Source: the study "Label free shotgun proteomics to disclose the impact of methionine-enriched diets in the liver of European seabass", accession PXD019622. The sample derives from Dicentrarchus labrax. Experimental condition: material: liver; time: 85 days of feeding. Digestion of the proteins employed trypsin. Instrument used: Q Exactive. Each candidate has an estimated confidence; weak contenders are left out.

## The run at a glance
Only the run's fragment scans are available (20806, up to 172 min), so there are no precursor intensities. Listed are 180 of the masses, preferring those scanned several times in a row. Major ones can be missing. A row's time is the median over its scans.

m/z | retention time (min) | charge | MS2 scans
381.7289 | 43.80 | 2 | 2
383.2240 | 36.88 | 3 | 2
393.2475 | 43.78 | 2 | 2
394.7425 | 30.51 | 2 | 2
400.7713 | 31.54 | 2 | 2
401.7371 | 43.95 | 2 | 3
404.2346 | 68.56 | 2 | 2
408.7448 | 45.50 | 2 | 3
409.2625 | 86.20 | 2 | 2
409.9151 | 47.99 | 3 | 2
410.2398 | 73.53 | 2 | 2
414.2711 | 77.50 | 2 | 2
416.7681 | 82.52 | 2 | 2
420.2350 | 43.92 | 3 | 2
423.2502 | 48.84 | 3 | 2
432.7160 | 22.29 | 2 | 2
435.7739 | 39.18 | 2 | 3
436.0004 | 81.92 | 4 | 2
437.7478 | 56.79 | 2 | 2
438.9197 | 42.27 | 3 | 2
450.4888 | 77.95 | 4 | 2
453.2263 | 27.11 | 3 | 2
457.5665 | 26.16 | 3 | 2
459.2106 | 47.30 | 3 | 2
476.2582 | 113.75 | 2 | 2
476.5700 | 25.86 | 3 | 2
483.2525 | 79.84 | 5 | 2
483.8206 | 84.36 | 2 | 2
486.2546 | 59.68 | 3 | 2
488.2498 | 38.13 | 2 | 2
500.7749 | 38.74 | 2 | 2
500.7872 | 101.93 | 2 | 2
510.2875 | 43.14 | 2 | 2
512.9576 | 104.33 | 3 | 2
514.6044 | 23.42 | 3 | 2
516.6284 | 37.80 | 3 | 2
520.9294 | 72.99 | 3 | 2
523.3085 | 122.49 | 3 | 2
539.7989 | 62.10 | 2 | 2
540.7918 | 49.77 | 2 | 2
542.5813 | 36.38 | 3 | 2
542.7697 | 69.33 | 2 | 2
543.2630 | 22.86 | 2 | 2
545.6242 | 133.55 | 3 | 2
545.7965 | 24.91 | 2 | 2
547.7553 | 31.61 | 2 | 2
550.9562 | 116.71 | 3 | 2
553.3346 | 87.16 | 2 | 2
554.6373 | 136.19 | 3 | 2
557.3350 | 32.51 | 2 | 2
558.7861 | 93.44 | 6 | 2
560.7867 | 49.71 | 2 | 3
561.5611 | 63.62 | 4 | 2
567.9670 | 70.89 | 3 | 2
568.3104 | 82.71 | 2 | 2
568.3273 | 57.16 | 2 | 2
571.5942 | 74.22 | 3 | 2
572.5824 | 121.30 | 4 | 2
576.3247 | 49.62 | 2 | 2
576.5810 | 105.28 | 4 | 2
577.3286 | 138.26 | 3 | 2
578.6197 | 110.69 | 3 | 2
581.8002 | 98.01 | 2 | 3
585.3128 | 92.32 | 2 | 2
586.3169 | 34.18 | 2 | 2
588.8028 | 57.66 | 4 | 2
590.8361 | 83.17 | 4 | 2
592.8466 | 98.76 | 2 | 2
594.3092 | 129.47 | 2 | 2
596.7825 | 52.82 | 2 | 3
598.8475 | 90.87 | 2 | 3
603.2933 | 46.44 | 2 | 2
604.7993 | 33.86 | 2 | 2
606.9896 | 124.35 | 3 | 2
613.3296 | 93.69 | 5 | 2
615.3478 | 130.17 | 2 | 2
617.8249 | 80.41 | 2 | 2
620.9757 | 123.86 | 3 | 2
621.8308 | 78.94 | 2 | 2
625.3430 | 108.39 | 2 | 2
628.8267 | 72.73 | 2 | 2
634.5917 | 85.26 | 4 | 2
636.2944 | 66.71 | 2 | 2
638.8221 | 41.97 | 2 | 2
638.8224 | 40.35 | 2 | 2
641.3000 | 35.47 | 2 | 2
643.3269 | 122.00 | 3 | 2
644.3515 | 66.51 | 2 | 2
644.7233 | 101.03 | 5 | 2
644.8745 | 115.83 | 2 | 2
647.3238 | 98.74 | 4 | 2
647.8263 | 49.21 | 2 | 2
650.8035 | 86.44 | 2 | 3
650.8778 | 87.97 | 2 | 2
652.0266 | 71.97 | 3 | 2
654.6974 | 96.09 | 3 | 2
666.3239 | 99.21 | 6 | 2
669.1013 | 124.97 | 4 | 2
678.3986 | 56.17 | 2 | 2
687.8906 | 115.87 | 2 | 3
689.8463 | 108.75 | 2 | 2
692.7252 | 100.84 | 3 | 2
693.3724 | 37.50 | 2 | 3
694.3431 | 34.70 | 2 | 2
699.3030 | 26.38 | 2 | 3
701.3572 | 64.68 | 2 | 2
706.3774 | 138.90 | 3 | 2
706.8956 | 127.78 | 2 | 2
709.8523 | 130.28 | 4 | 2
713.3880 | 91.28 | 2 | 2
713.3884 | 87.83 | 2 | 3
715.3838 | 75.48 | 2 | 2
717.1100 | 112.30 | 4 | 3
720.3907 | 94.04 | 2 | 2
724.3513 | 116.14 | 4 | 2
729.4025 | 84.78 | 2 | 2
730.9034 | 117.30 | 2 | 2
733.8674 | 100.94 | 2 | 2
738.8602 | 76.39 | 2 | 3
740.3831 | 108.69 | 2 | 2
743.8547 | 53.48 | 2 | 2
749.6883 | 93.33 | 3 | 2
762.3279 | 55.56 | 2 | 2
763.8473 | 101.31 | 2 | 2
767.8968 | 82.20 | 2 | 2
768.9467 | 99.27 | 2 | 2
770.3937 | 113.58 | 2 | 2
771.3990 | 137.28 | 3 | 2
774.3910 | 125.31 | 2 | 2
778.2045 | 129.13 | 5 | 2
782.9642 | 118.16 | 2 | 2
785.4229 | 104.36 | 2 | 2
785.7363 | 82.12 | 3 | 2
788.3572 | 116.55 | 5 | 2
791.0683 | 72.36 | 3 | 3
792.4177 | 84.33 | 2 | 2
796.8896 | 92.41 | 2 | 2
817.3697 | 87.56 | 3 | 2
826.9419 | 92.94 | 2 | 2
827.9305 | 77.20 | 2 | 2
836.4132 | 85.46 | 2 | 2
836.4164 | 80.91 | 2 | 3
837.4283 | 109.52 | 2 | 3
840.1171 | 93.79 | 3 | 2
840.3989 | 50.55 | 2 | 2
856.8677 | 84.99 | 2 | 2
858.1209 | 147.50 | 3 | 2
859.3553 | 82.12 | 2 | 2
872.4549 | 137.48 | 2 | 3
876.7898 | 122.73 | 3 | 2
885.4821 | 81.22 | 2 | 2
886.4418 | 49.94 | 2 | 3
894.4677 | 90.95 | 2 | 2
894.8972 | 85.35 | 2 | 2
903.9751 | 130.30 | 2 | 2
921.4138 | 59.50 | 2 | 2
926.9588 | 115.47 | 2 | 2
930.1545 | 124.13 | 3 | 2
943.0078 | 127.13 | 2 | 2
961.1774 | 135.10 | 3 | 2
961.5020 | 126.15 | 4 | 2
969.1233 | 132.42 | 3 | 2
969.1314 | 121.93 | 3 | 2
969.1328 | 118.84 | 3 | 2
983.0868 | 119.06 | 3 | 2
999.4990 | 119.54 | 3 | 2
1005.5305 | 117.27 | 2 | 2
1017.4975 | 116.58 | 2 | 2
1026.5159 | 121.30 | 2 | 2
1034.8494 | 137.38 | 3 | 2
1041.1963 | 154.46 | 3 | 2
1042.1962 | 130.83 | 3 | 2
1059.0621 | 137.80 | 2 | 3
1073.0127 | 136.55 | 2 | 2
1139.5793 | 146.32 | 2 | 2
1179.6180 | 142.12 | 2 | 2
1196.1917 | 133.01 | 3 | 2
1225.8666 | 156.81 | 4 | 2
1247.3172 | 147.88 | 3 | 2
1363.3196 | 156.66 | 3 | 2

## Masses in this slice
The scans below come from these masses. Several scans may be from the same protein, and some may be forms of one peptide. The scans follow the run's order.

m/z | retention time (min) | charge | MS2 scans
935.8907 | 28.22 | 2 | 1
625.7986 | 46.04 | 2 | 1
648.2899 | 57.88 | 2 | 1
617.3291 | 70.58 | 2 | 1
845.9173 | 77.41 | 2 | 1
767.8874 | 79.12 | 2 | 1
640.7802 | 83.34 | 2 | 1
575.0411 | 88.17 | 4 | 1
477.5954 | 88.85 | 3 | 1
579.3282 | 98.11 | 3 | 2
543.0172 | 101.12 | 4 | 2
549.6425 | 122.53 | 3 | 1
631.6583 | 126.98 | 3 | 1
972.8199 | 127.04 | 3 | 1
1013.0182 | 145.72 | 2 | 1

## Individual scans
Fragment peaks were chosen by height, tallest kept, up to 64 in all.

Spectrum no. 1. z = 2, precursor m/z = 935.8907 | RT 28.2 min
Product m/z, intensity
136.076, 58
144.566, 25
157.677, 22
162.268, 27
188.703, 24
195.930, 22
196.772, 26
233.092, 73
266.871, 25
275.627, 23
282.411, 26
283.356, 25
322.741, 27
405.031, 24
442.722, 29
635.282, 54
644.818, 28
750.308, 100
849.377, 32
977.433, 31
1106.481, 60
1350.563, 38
Assignment: YSAEANEEQVDC(cam)EQAK
Probability: 0.90
Protein: ERO1-like protein alpha (ero1a, A0A8C4HE41)
Interpreted peaks: 136.08 immonium Y, 233.09 b2-H2O+, 635.28 y5+, 750.31 y6+, 849.38 y7+, 977.43 y8+, 1106.48 y9+

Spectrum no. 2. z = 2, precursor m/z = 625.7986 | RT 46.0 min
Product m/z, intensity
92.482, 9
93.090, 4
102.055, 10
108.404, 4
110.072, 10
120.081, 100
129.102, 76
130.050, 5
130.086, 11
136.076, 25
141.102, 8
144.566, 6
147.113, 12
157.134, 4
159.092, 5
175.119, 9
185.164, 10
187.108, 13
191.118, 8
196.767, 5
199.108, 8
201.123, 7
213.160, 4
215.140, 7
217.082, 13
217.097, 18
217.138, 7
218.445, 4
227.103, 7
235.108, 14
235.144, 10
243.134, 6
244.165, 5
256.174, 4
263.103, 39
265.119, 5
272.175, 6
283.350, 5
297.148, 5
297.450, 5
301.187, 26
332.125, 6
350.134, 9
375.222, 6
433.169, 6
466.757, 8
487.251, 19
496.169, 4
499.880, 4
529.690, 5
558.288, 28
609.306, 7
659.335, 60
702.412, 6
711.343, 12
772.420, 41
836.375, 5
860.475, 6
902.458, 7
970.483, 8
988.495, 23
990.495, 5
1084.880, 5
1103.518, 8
Assignment: FDSELTAGEGPK
Probability: 0.99
Protein: ERO1-like protein alpha (ero1a, A0A8C4HE41)
Interpreted peaks: 102.06 immonium E, 120.08 immonium F, 129.10 y1-H2O+, 130.09 y1-NH3+, 147.11 y1+, 215.14 int. LT, 217.08 int. SE, 235.11 a2+, 243.13 int. EL, 244.17 y2+, 263.10 b2+, 301.19 y3+, 332.13 b3-H2O+, 350.13 b3+, 487.25 y5+, 558.29 y6+, 659.34 y7+, 772.42 y8+, 970.48 y10-H2O+, 988.50 y10+, 1103.52 y11+

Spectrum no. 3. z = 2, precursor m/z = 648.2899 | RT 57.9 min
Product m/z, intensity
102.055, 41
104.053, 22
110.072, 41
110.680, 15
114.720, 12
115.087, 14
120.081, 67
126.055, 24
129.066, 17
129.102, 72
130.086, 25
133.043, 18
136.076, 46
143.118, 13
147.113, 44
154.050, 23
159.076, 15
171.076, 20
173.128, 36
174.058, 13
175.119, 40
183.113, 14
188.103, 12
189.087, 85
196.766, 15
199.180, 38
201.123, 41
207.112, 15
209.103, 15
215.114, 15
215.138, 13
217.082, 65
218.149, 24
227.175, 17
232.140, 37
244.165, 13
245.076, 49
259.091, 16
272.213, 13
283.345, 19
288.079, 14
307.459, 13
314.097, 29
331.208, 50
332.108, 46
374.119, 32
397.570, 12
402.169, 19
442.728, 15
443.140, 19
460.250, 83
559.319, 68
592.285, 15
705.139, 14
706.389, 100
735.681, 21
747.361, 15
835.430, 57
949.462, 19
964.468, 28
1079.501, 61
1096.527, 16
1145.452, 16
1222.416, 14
Assignment: SEDEEFVEVGR
Probability: 0.99
Protein: cAMP-dependent protein kinase type I-alpha regulatory subunit (A0A8C4NPW5) (or a close relative)
Interpreted peaks: 102.06 immonium E, 120.08 immonium F, 175.12 y1+, 189.09 a2+, 215.11 y2-NH3+, 217.08 b2+, 232.14 y2+, 245.08 int. ED, 259.09 int. EE, 314.10 b3-H2O+, 331.21 y3+, 332.11 b3+, 374.12 int. EDE, 443.14 b4-H2O+, 460.25 y4+, 559.32 y5+, 706.39 y6+, 835.43 y7+, 964.47 y8+, 1079.50 y9+

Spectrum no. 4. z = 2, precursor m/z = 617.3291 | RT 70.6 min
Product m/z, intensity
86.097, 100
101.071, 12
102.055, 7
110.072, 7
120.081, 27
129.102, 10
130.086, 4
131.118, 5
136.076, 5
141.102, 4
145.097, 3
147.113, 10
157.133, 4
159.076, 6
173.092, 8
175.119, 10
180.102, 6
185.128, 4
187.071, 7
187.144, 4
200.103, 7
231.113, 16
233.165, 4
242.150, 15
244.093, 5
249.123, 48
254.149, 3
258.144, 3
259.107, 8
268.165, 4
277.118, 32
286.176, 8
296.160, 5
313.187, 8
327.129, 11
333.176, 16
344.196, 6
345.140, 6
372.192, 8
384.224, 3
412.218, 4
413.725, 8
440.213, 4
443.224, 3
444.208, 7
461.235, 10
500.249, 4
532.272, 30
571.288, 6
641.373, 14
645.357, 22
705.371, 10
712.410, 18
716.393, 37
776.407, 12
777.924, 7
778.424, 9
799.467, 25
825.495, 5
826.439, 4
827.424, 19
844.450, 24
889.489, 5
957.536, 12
Assignment: EFIQALAQGEK
Probability: 0.99
Protein: Serine hydroxymethyltransferase (A0A8P4GJ62)
Interpreted peaks: 86.10 immonium L/I, 101.07 immonium Q, 102.06 a1+, 120.08 immonium F, 129.10 y1-H2O+, 130.09 y1-NH3+, 147.11 y1+, 157.13 int. AL-CO, 159.08 int. GE-CO, 185.13 int. AL, 187.07 int. GE, 200.10 int. QA, 242.15 int. IQ, 249.12 a2+, 258.14 y2-H2O+, 259.11 b2-H2O+, 277.12 b2+, 313.19 int. IQA, 333.18 y3+, 372.19 b3-H2O+, 384.22 int. QALA, 413.73 y8-H2O++, 443.22 y4-H2O+, 444.21 y4-NH3+, 461.24 y4+, 500.25 b4-H2O+, 532.27 y5+, 571.29 b5-H2O+, 645.36 y6+, 716.39 y7+, 826.44 y8-H2O+, 827.42 y8-NH3+, 844.45 y8+, 957.54 y9+

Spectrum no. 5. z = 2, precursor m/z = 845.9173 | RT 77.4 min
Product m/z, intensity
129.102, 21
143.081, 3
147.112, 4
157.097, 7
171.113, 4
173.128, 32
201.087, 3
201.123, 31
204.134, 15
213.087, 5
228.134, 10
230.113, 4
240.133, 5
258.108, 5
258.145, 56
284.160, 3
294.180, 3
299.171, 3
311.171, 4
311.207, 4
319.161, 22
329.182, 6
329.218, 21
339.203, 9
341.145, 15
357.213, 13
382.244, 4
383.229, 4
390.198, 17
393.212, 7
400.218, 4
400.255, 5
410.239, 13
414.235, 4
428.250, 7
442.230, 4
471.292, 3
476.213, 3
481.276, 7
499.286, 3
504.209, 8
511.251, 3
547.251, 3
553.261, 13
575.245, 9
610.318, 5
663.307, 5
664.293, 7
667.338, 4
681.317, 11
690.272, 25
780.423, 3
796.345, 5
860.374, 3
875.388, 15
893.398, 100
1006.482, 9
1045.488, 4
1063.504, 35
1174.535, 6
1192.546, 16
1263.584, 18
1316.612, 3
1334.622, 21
Assignment: SLGVAAEGLPDQYADGK
Probability: 0.99
Protein: Glycine N-methyltransferase (gnmt, A0A8P4JUS2)
Interpreted peaks: 129.10 y1-H2O+, 143.08 int. AA, 147.11 y1+, 157.10 int. GV, 171.11 int. LG, 173.13 a2+, 201.09 int. AE, 201.12 b2+, 204.13 y2+, 213.09 int. PD, 228.13 int. GVA, 240.13 b3-H2O+, 258.11 int. AEG, 258.15 b3+, 299.17 int. GVAA, 319.16 y3+, 329.22 a4+, 339.20 b4-H2O+, 341.15 int. PDQ, 357.21 b4+, 390.20 y4+, 400.26 a5+, 410.24 b5-H2O+, 428.25 b5+, 471.29 a6+, 481.28 b6-H2O+, 499.29 b6+, 504.21 int. PDQY, 553.26 y5+, 575.25 int. PDQYA, 610.32 b7-H2O+, 663.31 y6-H2O+, 664.29 y6-NH3+, 667.34 b8-H2O+, 681.32 y6+, 690.27 int. PDQYAD, 780.42 b9-H2O+, 796.35 y7+, 875.39 y8-H2O+, 893.40 y8+, 1006.48 y9+, 1045.49 y10-H2O+, 1063.50 y10+, 1174.54 y11-H2O+, 1192.55 y11+, 1263.58 y12+, 1316.61 y13-H2O+, 1334.62 y13+

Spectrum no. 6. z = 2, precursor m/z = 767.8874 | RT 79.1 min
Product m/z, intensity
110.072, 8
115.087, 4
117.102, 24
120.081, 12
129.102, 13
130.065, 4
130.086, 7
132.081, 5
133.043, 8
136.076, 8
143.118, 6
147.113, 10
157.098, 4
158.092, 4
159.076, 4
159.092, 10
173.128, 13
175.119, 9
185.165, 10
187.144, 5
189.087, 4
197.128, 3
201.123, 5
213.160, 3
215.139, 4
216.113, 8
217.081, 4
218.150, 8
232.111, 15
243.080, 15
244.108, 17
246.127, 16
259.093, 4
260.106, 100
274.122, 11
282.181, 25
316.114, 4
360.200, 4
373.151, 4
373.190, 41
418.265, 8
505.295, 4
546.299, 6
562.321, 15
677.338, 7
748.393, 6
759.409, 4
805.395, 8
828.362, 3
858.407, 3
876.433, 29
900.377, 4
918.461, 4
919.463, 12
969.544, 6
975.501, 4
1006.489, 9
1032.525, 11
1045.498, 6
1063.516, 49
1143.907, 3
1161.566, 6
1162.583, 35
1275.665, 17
Assignment: VC(cam)IVGSGNWGSSIAK
Probability: 0.99
Protein: Glycerol-3-phosphate dehydrogenase [NAD(+)] (A0A8C4IU65)
Interpreted peaks: 129.10 y1-H2O+, 130.09 y1-NH3+, 133.04 immonium C(cam), 147.11 y1+, 157.10 int. VG, 159.09 immonium W, 185.17 int. IV-CO, 201.12 y2-NH3+, 213.16 int. IV, 218.15 y2+, 232.11 a2+, 246.13 int. C(cam)I-CO, 260.11 b2+, 274.12 int. C(cam)I, 373.19 b3+, 418.27 y4+, 505.30 y5+, 562.32 y6+, 748.39 y7+, 919.46 y9+, 1006.49 y10+, 1045.50 y11-H2O+, 1063.52 y11+, 1162.58 y12+, 1275.67 y13+
Likely also present: GWEEGVAQMSVGQR, 2+, precursor 767.36. Ions: 175.12 y1+, 244.11 b2+, 360.20 y3+, 373.15 b3+, 546.30 y5+, 677.34 y6+, 805.40 y7+, 876.43 y8+, 975.50 y9+, 1032.53 y10+, 1161.57 y11+

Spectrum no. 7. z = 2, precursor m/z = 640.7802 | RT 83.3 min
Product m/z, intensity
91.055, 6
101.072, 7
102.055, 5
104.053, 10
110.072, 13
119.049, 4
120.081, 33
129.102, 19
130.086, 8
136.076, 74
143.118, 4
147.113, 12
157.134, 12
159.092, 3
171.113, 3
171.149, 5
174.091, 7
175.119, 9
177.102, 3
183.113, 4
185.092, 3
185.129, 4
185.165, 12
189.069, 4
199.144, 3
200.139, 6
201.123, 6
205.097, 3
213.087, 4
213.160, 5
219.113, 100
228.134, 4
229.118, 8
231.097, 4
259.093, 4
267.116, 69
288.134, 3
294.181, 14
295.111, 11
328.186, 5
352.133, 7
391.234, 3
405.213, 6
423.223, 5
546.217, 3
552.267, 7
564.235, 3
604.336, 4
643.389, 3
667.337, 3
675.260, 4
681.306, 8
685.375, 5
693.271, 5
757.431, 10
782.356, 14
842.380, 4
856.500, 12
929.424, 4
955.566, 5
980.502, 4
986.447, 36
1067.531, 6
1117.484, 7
Assignment: YMGFTEEEFK
Probability: 0.99
Protein: Adenosine deaminase (ada, A0A8C4EY27)
Interpreted peaks: 102.06 immonium E, 104.05 immonium M, 120.08 immonium F, 129.10 y1-H2O+, 130.09 y1-NH3+, 136.08 immonium Y, 147.11 y1+, 177.10 int. GF-CO, 189.07 int. MG, 205.10 int. GF, 213.09 int. TE-H2O, 231.10 int. TE, 259.09 int. EE, 267.12 a2+, 294.18 y2+, 295.11 b2+, 352.13 b3+, 405.21 y3-H2O+, 423.22 y3+, 552.27 y4+, 681.31 y5+, 782.36 y6+, 929.42 y7+, 986.45 y8+, 1117.48 y9+

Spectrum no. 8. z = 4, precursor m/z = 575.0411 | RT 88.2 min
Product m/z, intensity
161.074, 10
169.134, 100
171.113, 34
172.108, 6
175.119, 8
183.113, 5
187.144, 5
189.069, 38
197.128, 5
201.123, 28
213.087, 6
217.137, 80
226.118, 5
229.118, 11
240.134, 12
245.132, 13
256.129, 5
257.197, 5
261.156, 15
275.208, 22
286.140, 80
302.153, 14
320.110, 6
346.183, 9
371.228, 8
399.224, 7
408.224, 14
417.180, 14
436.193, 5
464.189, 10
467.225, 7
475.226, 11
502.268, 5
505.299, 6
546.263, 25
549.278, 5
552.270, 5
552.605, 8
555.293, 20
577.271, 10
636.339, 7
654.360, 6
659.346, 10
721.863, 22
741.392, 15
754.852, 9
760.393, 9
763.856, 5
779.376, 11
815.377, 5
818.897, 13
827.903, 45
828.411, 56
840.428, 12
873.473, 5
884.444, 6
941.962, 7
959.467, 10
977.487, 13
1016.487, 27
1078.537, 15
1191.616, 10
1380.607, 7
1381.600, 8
Assignment: IMGLDLPDGGHLTHGFMTEKK
Probability: 0.99
Protein: Serine hydroxymethyltransferase (A0A8P4GJ62)
Interpreted peaks: 217.14 a2+, 245.13 b2+, 257.20 y2-H2O+, 275.21 y2+, 286.14 int. GLD, 302.15 b3+, 399.22 int. GLDL, 417.18 int. MGLD, 464.19 int. PDGGH, 505.30 y4+, 552.27 y15+++, 552.61 y15+++ isotope, 577.27 int. PDGGHL, 636.34 y5+, 721.86 y13++, 779.38 y14++, 818.90 y15-H2O++, 827.90 y15++, 828.41 y15++ isotope, 840.43 y7+, 884.44 y16++, 941.96 y17++, 959.47 y8-H2O+, 977.49 y8+, 1078.54 y9+, 1191.62 y10+
Likely also present: MGMSSVFFNK, 2+, precursor 574.27. Ions: 189.07 b2+, 261.16 y2+, 320.11 b3+, 408.22 y3+, 555.29 y4+, 654.36 y5+, 741.39 y6+, 1016.49 y9+

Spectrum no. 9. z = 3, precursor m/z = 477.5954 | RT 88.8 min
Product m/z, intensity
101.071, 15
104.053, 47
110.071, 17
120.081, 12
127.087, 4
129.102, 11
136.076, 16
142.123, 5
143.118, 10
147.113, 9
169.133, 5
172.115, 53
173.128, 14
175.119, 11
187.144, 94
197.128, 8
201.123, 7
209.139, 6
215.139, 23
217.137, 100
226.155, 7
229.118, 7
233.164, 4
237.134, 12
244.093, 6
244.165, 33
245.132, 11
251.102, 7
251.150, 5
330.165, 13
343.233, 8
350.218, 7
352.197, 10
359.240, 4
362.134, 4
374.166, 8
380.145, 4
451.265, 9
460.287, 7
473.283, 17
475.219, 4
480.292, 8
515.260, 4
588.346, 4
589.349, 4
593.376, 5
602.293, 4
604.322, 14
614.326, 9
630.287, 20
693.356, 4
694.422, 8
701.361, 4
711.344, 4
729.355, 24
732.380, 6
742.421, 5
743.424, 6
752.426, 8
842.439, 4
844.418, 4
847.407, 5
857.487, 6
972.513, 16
Assignment: MITLDYTIHVPK
Probability: 0.99
Protein: Glycine N-methyltransferase (gnmt, A0A8P4JUS2)
Interpreted peaks: 104.05 immonium M, 110.07 immonium H, 129.10 y1-H2O+, 136.08 immonium Y, 147.11 y1+, 217.14 a2+, 226.16 y2-H2O+, 244.17 y2+, 245.13 b2+, 330.17 int. TLD, 343.23 y3+, 350.22 int. IHV, 352.20 int. TIH, 362.13 int. DYT-H2O, 380.15 int. DYT, 451.27 int. TIHV, 480.29 y4+, 515.26 int. YTIH, 593.38 y5+, 694.42 y6+, 857.49 y7+, 972.51 y8+

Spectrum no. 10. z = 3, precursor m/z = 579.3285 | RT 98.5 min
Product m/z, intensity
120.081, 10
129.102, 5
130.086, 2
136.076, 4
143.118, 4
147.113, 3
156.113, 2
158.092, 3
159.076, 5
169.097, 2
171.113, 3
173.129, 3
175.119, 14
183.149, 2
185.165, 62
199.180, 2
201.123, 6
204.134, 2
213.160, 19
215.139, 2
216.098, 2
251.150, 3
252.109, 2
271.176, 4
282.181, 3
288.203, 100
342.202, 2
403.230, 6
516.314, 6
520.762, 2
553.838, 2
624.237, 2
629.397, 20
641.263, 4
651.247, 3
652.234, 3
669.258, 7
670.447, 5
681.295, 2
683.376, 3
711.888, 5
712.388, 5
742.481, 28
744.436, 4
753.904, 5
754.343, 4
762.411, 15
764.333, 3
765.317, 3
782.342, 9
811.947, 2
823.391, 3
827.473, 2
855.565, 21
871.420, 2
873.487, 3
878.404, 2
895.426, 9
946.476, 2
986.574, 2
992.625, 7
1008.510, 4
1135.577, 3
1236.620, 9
Assignment: IVTGGSDNHLILLDLR
Probability: 0.99
Protein: Serine hydroxymethyltransferase (A0A8P4GJ62)
Interpreted peaks: 158.09 y1-NH3+, 159.08 int. TG, 173.13 int. VT-CO, 175.12 y1+, 185.17 a2+, 201.12 int. VT, 213.16 b2+, 216.10 int. TGG, 251.15 int. HL, 252.11 int. NH, 271.18 y2-NH3+, 288.20 y2+, 342.20 int. LLD, 403.23 y3+, 516.31 y4+, 553.84 y9++, 629.40 y5+, 683.38 y12++, 711.89 y13++, 712.39 y13++ isotope, 742.48 y6+, 753.90 y14-NH3++, 762.41 y14++, 811.95 y15++, 855.57 y7+, 992.63 y8+

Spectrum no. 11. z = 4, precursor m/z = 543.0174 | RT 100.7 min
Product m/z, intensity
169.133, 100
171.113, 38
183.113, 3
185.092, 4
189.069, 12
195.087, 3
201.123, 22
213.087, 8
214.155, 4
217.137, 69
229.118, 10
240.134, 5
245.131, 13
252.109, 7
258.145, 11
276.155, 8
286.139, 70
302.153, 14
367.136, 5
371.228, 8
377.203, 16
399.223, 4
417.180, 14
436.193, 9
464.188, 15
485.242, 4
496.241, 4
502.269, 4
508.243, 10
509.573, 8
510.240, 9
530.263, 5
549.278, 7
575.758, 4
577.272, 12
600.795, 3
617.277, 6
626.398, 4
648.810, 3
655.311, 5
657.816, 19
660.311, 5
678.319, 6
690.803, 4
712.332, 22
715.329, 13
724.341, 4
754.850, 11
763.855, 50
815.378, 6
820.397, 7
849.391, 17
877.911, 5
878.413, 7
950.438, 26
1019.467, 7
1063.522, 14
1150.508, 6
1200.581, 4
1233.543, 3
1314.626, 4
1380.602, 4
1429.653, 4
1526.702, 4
Relative to scan 8, the neutral mass is about 128.09 Da lighter. Recurring here: that scan's b2+ and b3+. Shifted by that mass: that scan's y4+ to 377.20 (y3+ here), y5+ to 508.24 (y4+ here), y7+ to 712.33 (y6+ here), y8+ to 849.39 (y7+ here), y9+ to 950.44 (y8+ here).
Assignment: IMGLDLPDGGHLTHGFMTEK
Probability: 0.99
Protein: Serine hydroxymethyltransferase (A0A8P4GJ62)
Interpreted peaks: 171.11 int. GL, 185.09 int. PD-CO, 189.07 int. MG, 195.09 int. GH, 201.12 int. LD-CO, 213.09 int. PD, 217.14 a2+, 229.12 int. LD, 245.13 b2+, 252.11 int. GGH, 258.15 y2-H2O+, 276.16 y2+, 286.14 int. GLD, 302.15 b3+, 367.14 int. DGGH, 377.20 y3+, 399.22 int. GLDL, 417.18 int. MGLD, 464.19 int. PDGGH, 502.27 a5+, 508.24 y4+, 509.57 y14+++, 530.26 b5+, 577.27 int. PDGGHL, 600.80 y10++, 648.81 y12-H2O++, 655.31 y5+, 657.82 y12++, 712.33 y6+, 715.33 y13++, 754.85 y14-H2O++, 763.86 y14++, 820.40 y15++, 849.39 y7+, 877.91 y16++, 878.41 y16++ isotope, 950.44 y8+, 1063.52 y9+, 1200.58 y10+, 1314.63 y12+, 1429.65 y13+, 1526.70 y14+

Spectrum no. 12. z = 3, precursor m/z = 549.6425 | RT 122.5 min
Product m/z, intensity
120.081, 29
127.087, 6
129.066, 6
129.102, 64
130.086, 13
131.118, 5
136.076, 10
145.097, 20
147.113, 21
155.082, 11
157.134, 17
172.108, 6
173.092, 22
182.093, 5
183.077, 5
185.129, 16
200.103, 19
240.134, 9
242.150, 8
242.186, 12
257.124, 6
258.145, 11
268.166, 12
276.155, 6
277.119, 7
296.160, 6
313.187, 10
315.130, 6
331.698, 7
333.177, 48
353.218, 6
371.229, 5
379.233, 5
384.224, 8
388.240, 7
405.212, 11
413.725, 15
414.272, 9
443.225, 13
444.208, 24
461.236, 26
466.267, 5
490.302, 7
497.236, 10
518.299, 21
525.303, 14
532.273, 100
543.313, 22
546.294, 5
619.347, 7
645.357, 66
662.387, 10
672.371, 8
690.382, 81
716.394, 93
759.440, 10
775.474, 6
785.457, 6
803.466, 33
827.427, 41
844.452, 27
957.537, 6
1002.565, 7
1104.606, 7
Compared with scan 4, this peptide measures about 413.26 Da heavier. The peaks in common include that scan's y1+, y3+, y4+, y5+, y6+, y7+, y8+ and y9+. Shifted by that mass: scan 4's b2+ to 690.38 (b6+ here).
Assignment: ATLKEFIQALAQGEK
Probability: 0.99
Protein: Serine hydroxymethyltransferase (A0A8P4GJ62)
Interpreted peaks: 120.08 immonium F, 129.10 y1-H2O+, 130.09 y1-NH3+, 145.10 a2+, 147.11 y1+, 155.08 b2-H2O+, 157.13 int. AL-CO, 172.11 int. QA-CO, 173.09 b2+, 185.13 int. AL, 200.10 int. QA, 242.15 int. IQ, 242.19 int. LK, 257.12 int. AQG, 258.15 y2-H2O+, 268.17 b3-H2O+, 276.16 y2+, 277.12 int. EF, 313.19 int. IQA, 315.13 int. QGE, 333.18 y3+, 353.22 int. LKE-H2O, 371.23 int. LKE, 384.22 int. QALA, 405.21 int. KEF, 413.73 y8-H2O++, 414.27 b4+, 443.23 y4-H2O+, 444.21 y4-NH3+, 461.24 y4+, 466.27 b8++, 518.30 int. LKEF, 525.30 b5-H2O+, 532.27 y5+, 543.31 b5+, 645.36 y6+, 662.39 a6+, 672.37 b6-H2O+, 690.38 b6+, 716.39 y7+, 775.47 a7+, 785.46 b7-H2O+, 803.47 b7+, 827.43 y8-NH3+, 844.45 y8+, 957.54 y9+, 1002.57 b9+, 1104.61 y10+

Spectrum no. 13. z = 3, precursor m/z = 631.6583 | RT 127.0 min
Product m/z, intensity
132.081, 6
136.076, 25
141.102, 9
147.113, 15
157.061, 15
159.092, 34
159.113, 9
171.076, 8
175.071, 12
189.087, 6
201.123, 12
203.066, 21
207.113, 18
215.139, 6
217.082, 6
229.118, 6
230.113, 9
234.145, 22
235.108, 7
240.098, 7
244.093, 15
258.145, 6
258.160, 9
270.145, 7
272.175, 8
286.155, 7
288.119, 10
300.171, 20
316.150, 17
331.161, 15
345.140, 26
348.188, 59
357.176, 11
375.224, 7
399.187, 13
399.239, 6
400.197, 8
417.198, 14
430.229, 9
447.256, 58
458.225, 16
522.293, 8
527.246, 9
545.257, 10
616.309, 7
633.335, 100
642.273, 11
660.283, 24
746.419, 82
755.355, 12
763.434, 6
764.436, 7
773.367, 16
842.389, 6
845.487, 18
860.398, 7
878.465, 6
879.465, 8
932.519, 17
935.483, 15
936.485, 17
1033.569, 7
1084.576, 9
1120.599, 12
Assignment: SDLTQDISTSVLWVNSK
Probability: 0.99
Protein: Glycine N-methyltransferase (gnmt, A0A8P4JUS2)
Interpreted peaks: 147.11 y1+, 159.09 immonium W, 171.08 int. ST-H2O, 175.07 a2+, 189.09 int. ST, 201.12 int. IS, 203.07 b2+, 215.14 int. LT, 229.12 int. DL, 230.11 int. TQ, 234.15 y2+, 244.09 int. QD, 258.16 int. WV-CO, 272.18 int. LW-CO, 286.16 int. WV, 300.17 int. LW, 316.15 b3+, 331.16 y3-NH3+, 345.14 int. TQD, 348.19 y3+, 357.18 int. QDI, 399.19 b4-H2O+, 399.24 int. VLW, 400.20 int. WVN, 417.20 b4+, 430.23 y4-NH3+, 447.26 y4+, 458.23 int. DLTQ, 527.25 b5-H2O+, 545.26 b5+, 616.31 y5-NH3+, 633.34 y5+, 642.27 b6-H2O+, 660.28 b6+, 746.42 y6+, 755.36 b7-H2O+, 773.37 b7+, 842.39 b8-H2O+, 845.49 y7+, 860.40 b8+, 932.52 y8+, 1033.57 y9+, 1120.60 y10+

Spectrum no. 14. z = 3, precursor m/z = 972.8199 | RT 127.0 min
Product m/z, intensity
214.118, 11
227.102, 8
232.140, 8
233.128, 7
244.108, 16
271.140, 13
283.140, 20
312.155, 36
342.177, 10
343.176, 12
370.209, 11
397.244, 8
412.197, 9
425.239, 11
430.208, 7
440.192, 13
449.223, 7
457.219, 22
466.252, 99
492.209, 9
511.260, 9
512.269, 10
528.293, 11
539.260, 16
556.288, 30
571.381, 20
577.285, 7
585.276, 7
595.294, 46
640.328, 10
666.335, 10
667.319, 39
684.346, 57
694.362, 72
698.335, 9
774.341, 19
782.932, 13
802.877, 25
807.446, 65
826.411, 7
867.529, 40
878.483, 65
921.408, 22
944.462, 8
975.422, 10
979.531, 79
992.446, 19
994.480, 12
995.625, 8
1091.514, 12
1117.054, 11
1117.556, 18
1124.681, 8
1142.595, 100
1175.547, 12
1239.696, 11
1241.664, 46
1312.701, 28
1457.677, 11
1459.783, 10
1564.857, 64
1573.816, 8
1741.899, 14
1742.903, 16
Assignment: WGVNVQPYSGSPANFAVYTAIVEPHGR
Probability: 0.99
Protein: Serine hydroxymethyltransferase (A0A8P4GJ62)
Interpreted peaks: 214.12 int. VN, 227.10 int. EP, 232.14 y2+, 244.11 b2+, 271.14 int. GVN, 283.14 int. PAN, 342.18 int. NVQ, 343.18 b3+, 370.21 int. GVNV, 430.21 int. PANF, 440.19 b4-NH3+, 449.22 y4-NH3+, 457.22 b4+, 466.25 y4+, 492.21 int. PYSGS, 528.29 a5+, 539.26 b5-NH3+, 556.29 b5+, 577.29 y5-H2O+, 595.29 y5+, 666.34 b6-H2O+, 667.32 b6-NH3+, 684.35 b6+, 694.36 y6+, 807.45 y7+, 878.48 y8+, 944.46 b8+, 979.53 y9+, 1117.05 y21++, 1117.56 y21++ isotope, 1142.60 y10+, 1175.55 b11+, 1241.66 y11+, 1312.70 y12+, 1457.68 b14+, 1573.82 y14+, 1741.90 y16+, 1742.90 y16+ isotope

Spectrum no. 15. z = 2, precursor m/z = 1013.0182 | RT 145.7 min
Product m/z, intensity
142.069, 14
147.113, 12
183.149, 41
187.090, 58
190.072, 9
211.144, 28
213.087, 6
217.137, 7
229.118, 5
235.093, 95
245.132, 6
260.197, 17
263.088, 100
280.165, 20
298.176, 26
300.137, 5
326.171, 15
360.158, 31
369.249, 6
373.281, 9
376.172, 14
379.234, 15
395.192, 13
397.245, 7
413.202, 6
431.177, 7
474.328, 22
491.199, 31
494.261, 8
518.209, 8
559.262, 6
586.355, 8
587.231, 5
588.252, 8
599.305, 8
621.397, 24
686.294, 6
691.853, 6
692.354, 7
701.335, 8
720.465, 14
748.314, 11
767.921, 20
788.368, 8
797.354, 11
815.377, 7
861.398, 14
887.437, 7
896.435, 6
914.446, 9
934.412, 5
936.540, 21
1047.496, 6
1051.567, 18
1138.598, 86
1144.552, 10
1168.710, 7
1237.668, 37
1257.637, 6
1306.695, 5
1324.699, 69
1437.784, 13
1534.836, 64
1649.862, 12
Assignment: MMLDPLSVSDSEVFTIIK
Probability: 0.99
Protein: Serine hydroxymethyltransferase (A0A8P4GJ62)
Interpreted peaks: 147.11 y1+, 183.15 int. PL-CO, 211.14 int. PL, 213.09 int. DP, 217.14 int. ML-CO, 229.12 int. LD, 235.09 a2+, 245.13 int. ML, 260.20 y2+, 263.09 b2+, 280.17 int. PLS-H2O, 298.18 int. PLS, 326.17 int. LDP, 360.16 int. MLD, 373.28 y3+, 376.17 b3+, 397.25 int. PLSV, 413.20 int. DPLS, 431.18 int. DSEV, 474.33 y4+, 491.20 b4+, 588.25 b5+, 599.31 int. PLSVSD, 621.40 y5+, 701.34 b6+, 720.47 y6+, 767.92 y14++, 788.37 b7+, 887.44 b8+, 936.54 y8+, 1051.57 y9+, 1138.60 y10+, 1237.67 y11+, 1306.70 y12-H2O+, 1324.70 y12+, 1437.78 y13+, 1534.84 y14+, 1649.86 y15+

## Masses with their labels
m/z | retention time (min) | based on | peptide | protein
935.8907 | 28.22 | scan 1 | YSAEANEEQVDC(cam)EQAK | ero1a
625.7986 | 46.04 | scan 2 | FDSELTAGEGPK | ero1a
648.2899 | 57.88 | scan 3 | SEDEEFVEVGR | cAMP-dependent protein kinase type I-alpha regulatory subunit (A0A8C4NPW5) (or a close relative)
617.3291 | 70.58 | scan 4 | EFIQALAQGEK | Serine hydroxymethyltransferase (A0A8P4GJ62)
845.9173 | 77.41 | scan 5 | SLGVAAEGLPDQYADGK | gnmt
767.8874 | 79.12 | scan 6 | VC(cam)IVGSGNWGSSIAK | Glycerol-3-phosphate dehydrogenase [NAD(+)] (A0A8C4IU65)
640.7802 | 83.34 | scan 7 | YMGFTEEEFK | ada
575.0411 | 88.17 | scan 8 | IMGLDLPDGGHLTHGFMTEKK | Serine hydroxymethyltransferase (A0A8P4GJ62)
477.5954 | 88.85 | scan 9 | MITLDYTIHVPK | gnmt
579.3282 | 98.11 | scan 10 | IVTGGSDNHLILLDLR | Serine hydroxymethyltransferase (A0A8P4GJ62)
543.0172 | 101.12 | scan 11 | IMGLDLPDGGHLTHGFMTEK | Serine hydroxymethyltransferase (A0A8P4GJ62)
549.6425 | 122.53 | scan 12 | ATLKEFIQALAQGEK | Serine hydroxymethyltransferase (A0A8P4GJ62)
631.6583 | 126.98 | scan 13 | SDLTQDISTSVLWVNSK | gnmt
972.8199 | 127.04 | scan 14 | WGVNVQPYSGSPANFAVYTAIVEPHGR | Serine hydroxymethyltransferase (A0A8P4GJ62)
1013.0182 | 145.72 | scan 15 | MMLDPLSVSDSEVFTIIK | Serine hydroxymethyltransferase (A0A8P4GJ62)

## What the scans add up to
- Scans 1 and 2: 2 peptides of ERO1-like protein alpha (ero1a, A0A8C4HE41). These scans cover residues 107-122 and 276-287 of its 457 residues.
- Scans 4, 8, 10, 11, 12, 14 and 15: 7 peptides of Serine hydroxymethyltransferase (A0A8P4GJ62). These scans cover residues 23-40, 113-160, 350-365 and 444-458 of its 485 residues.
- Scans 5, 9 and 13: 3 peptides of Glycine N-methyltransferase (gnmt, A0A8P4JUS2). These scans cover residues 19-35, 207-223 and 226-237 of its 303 residues.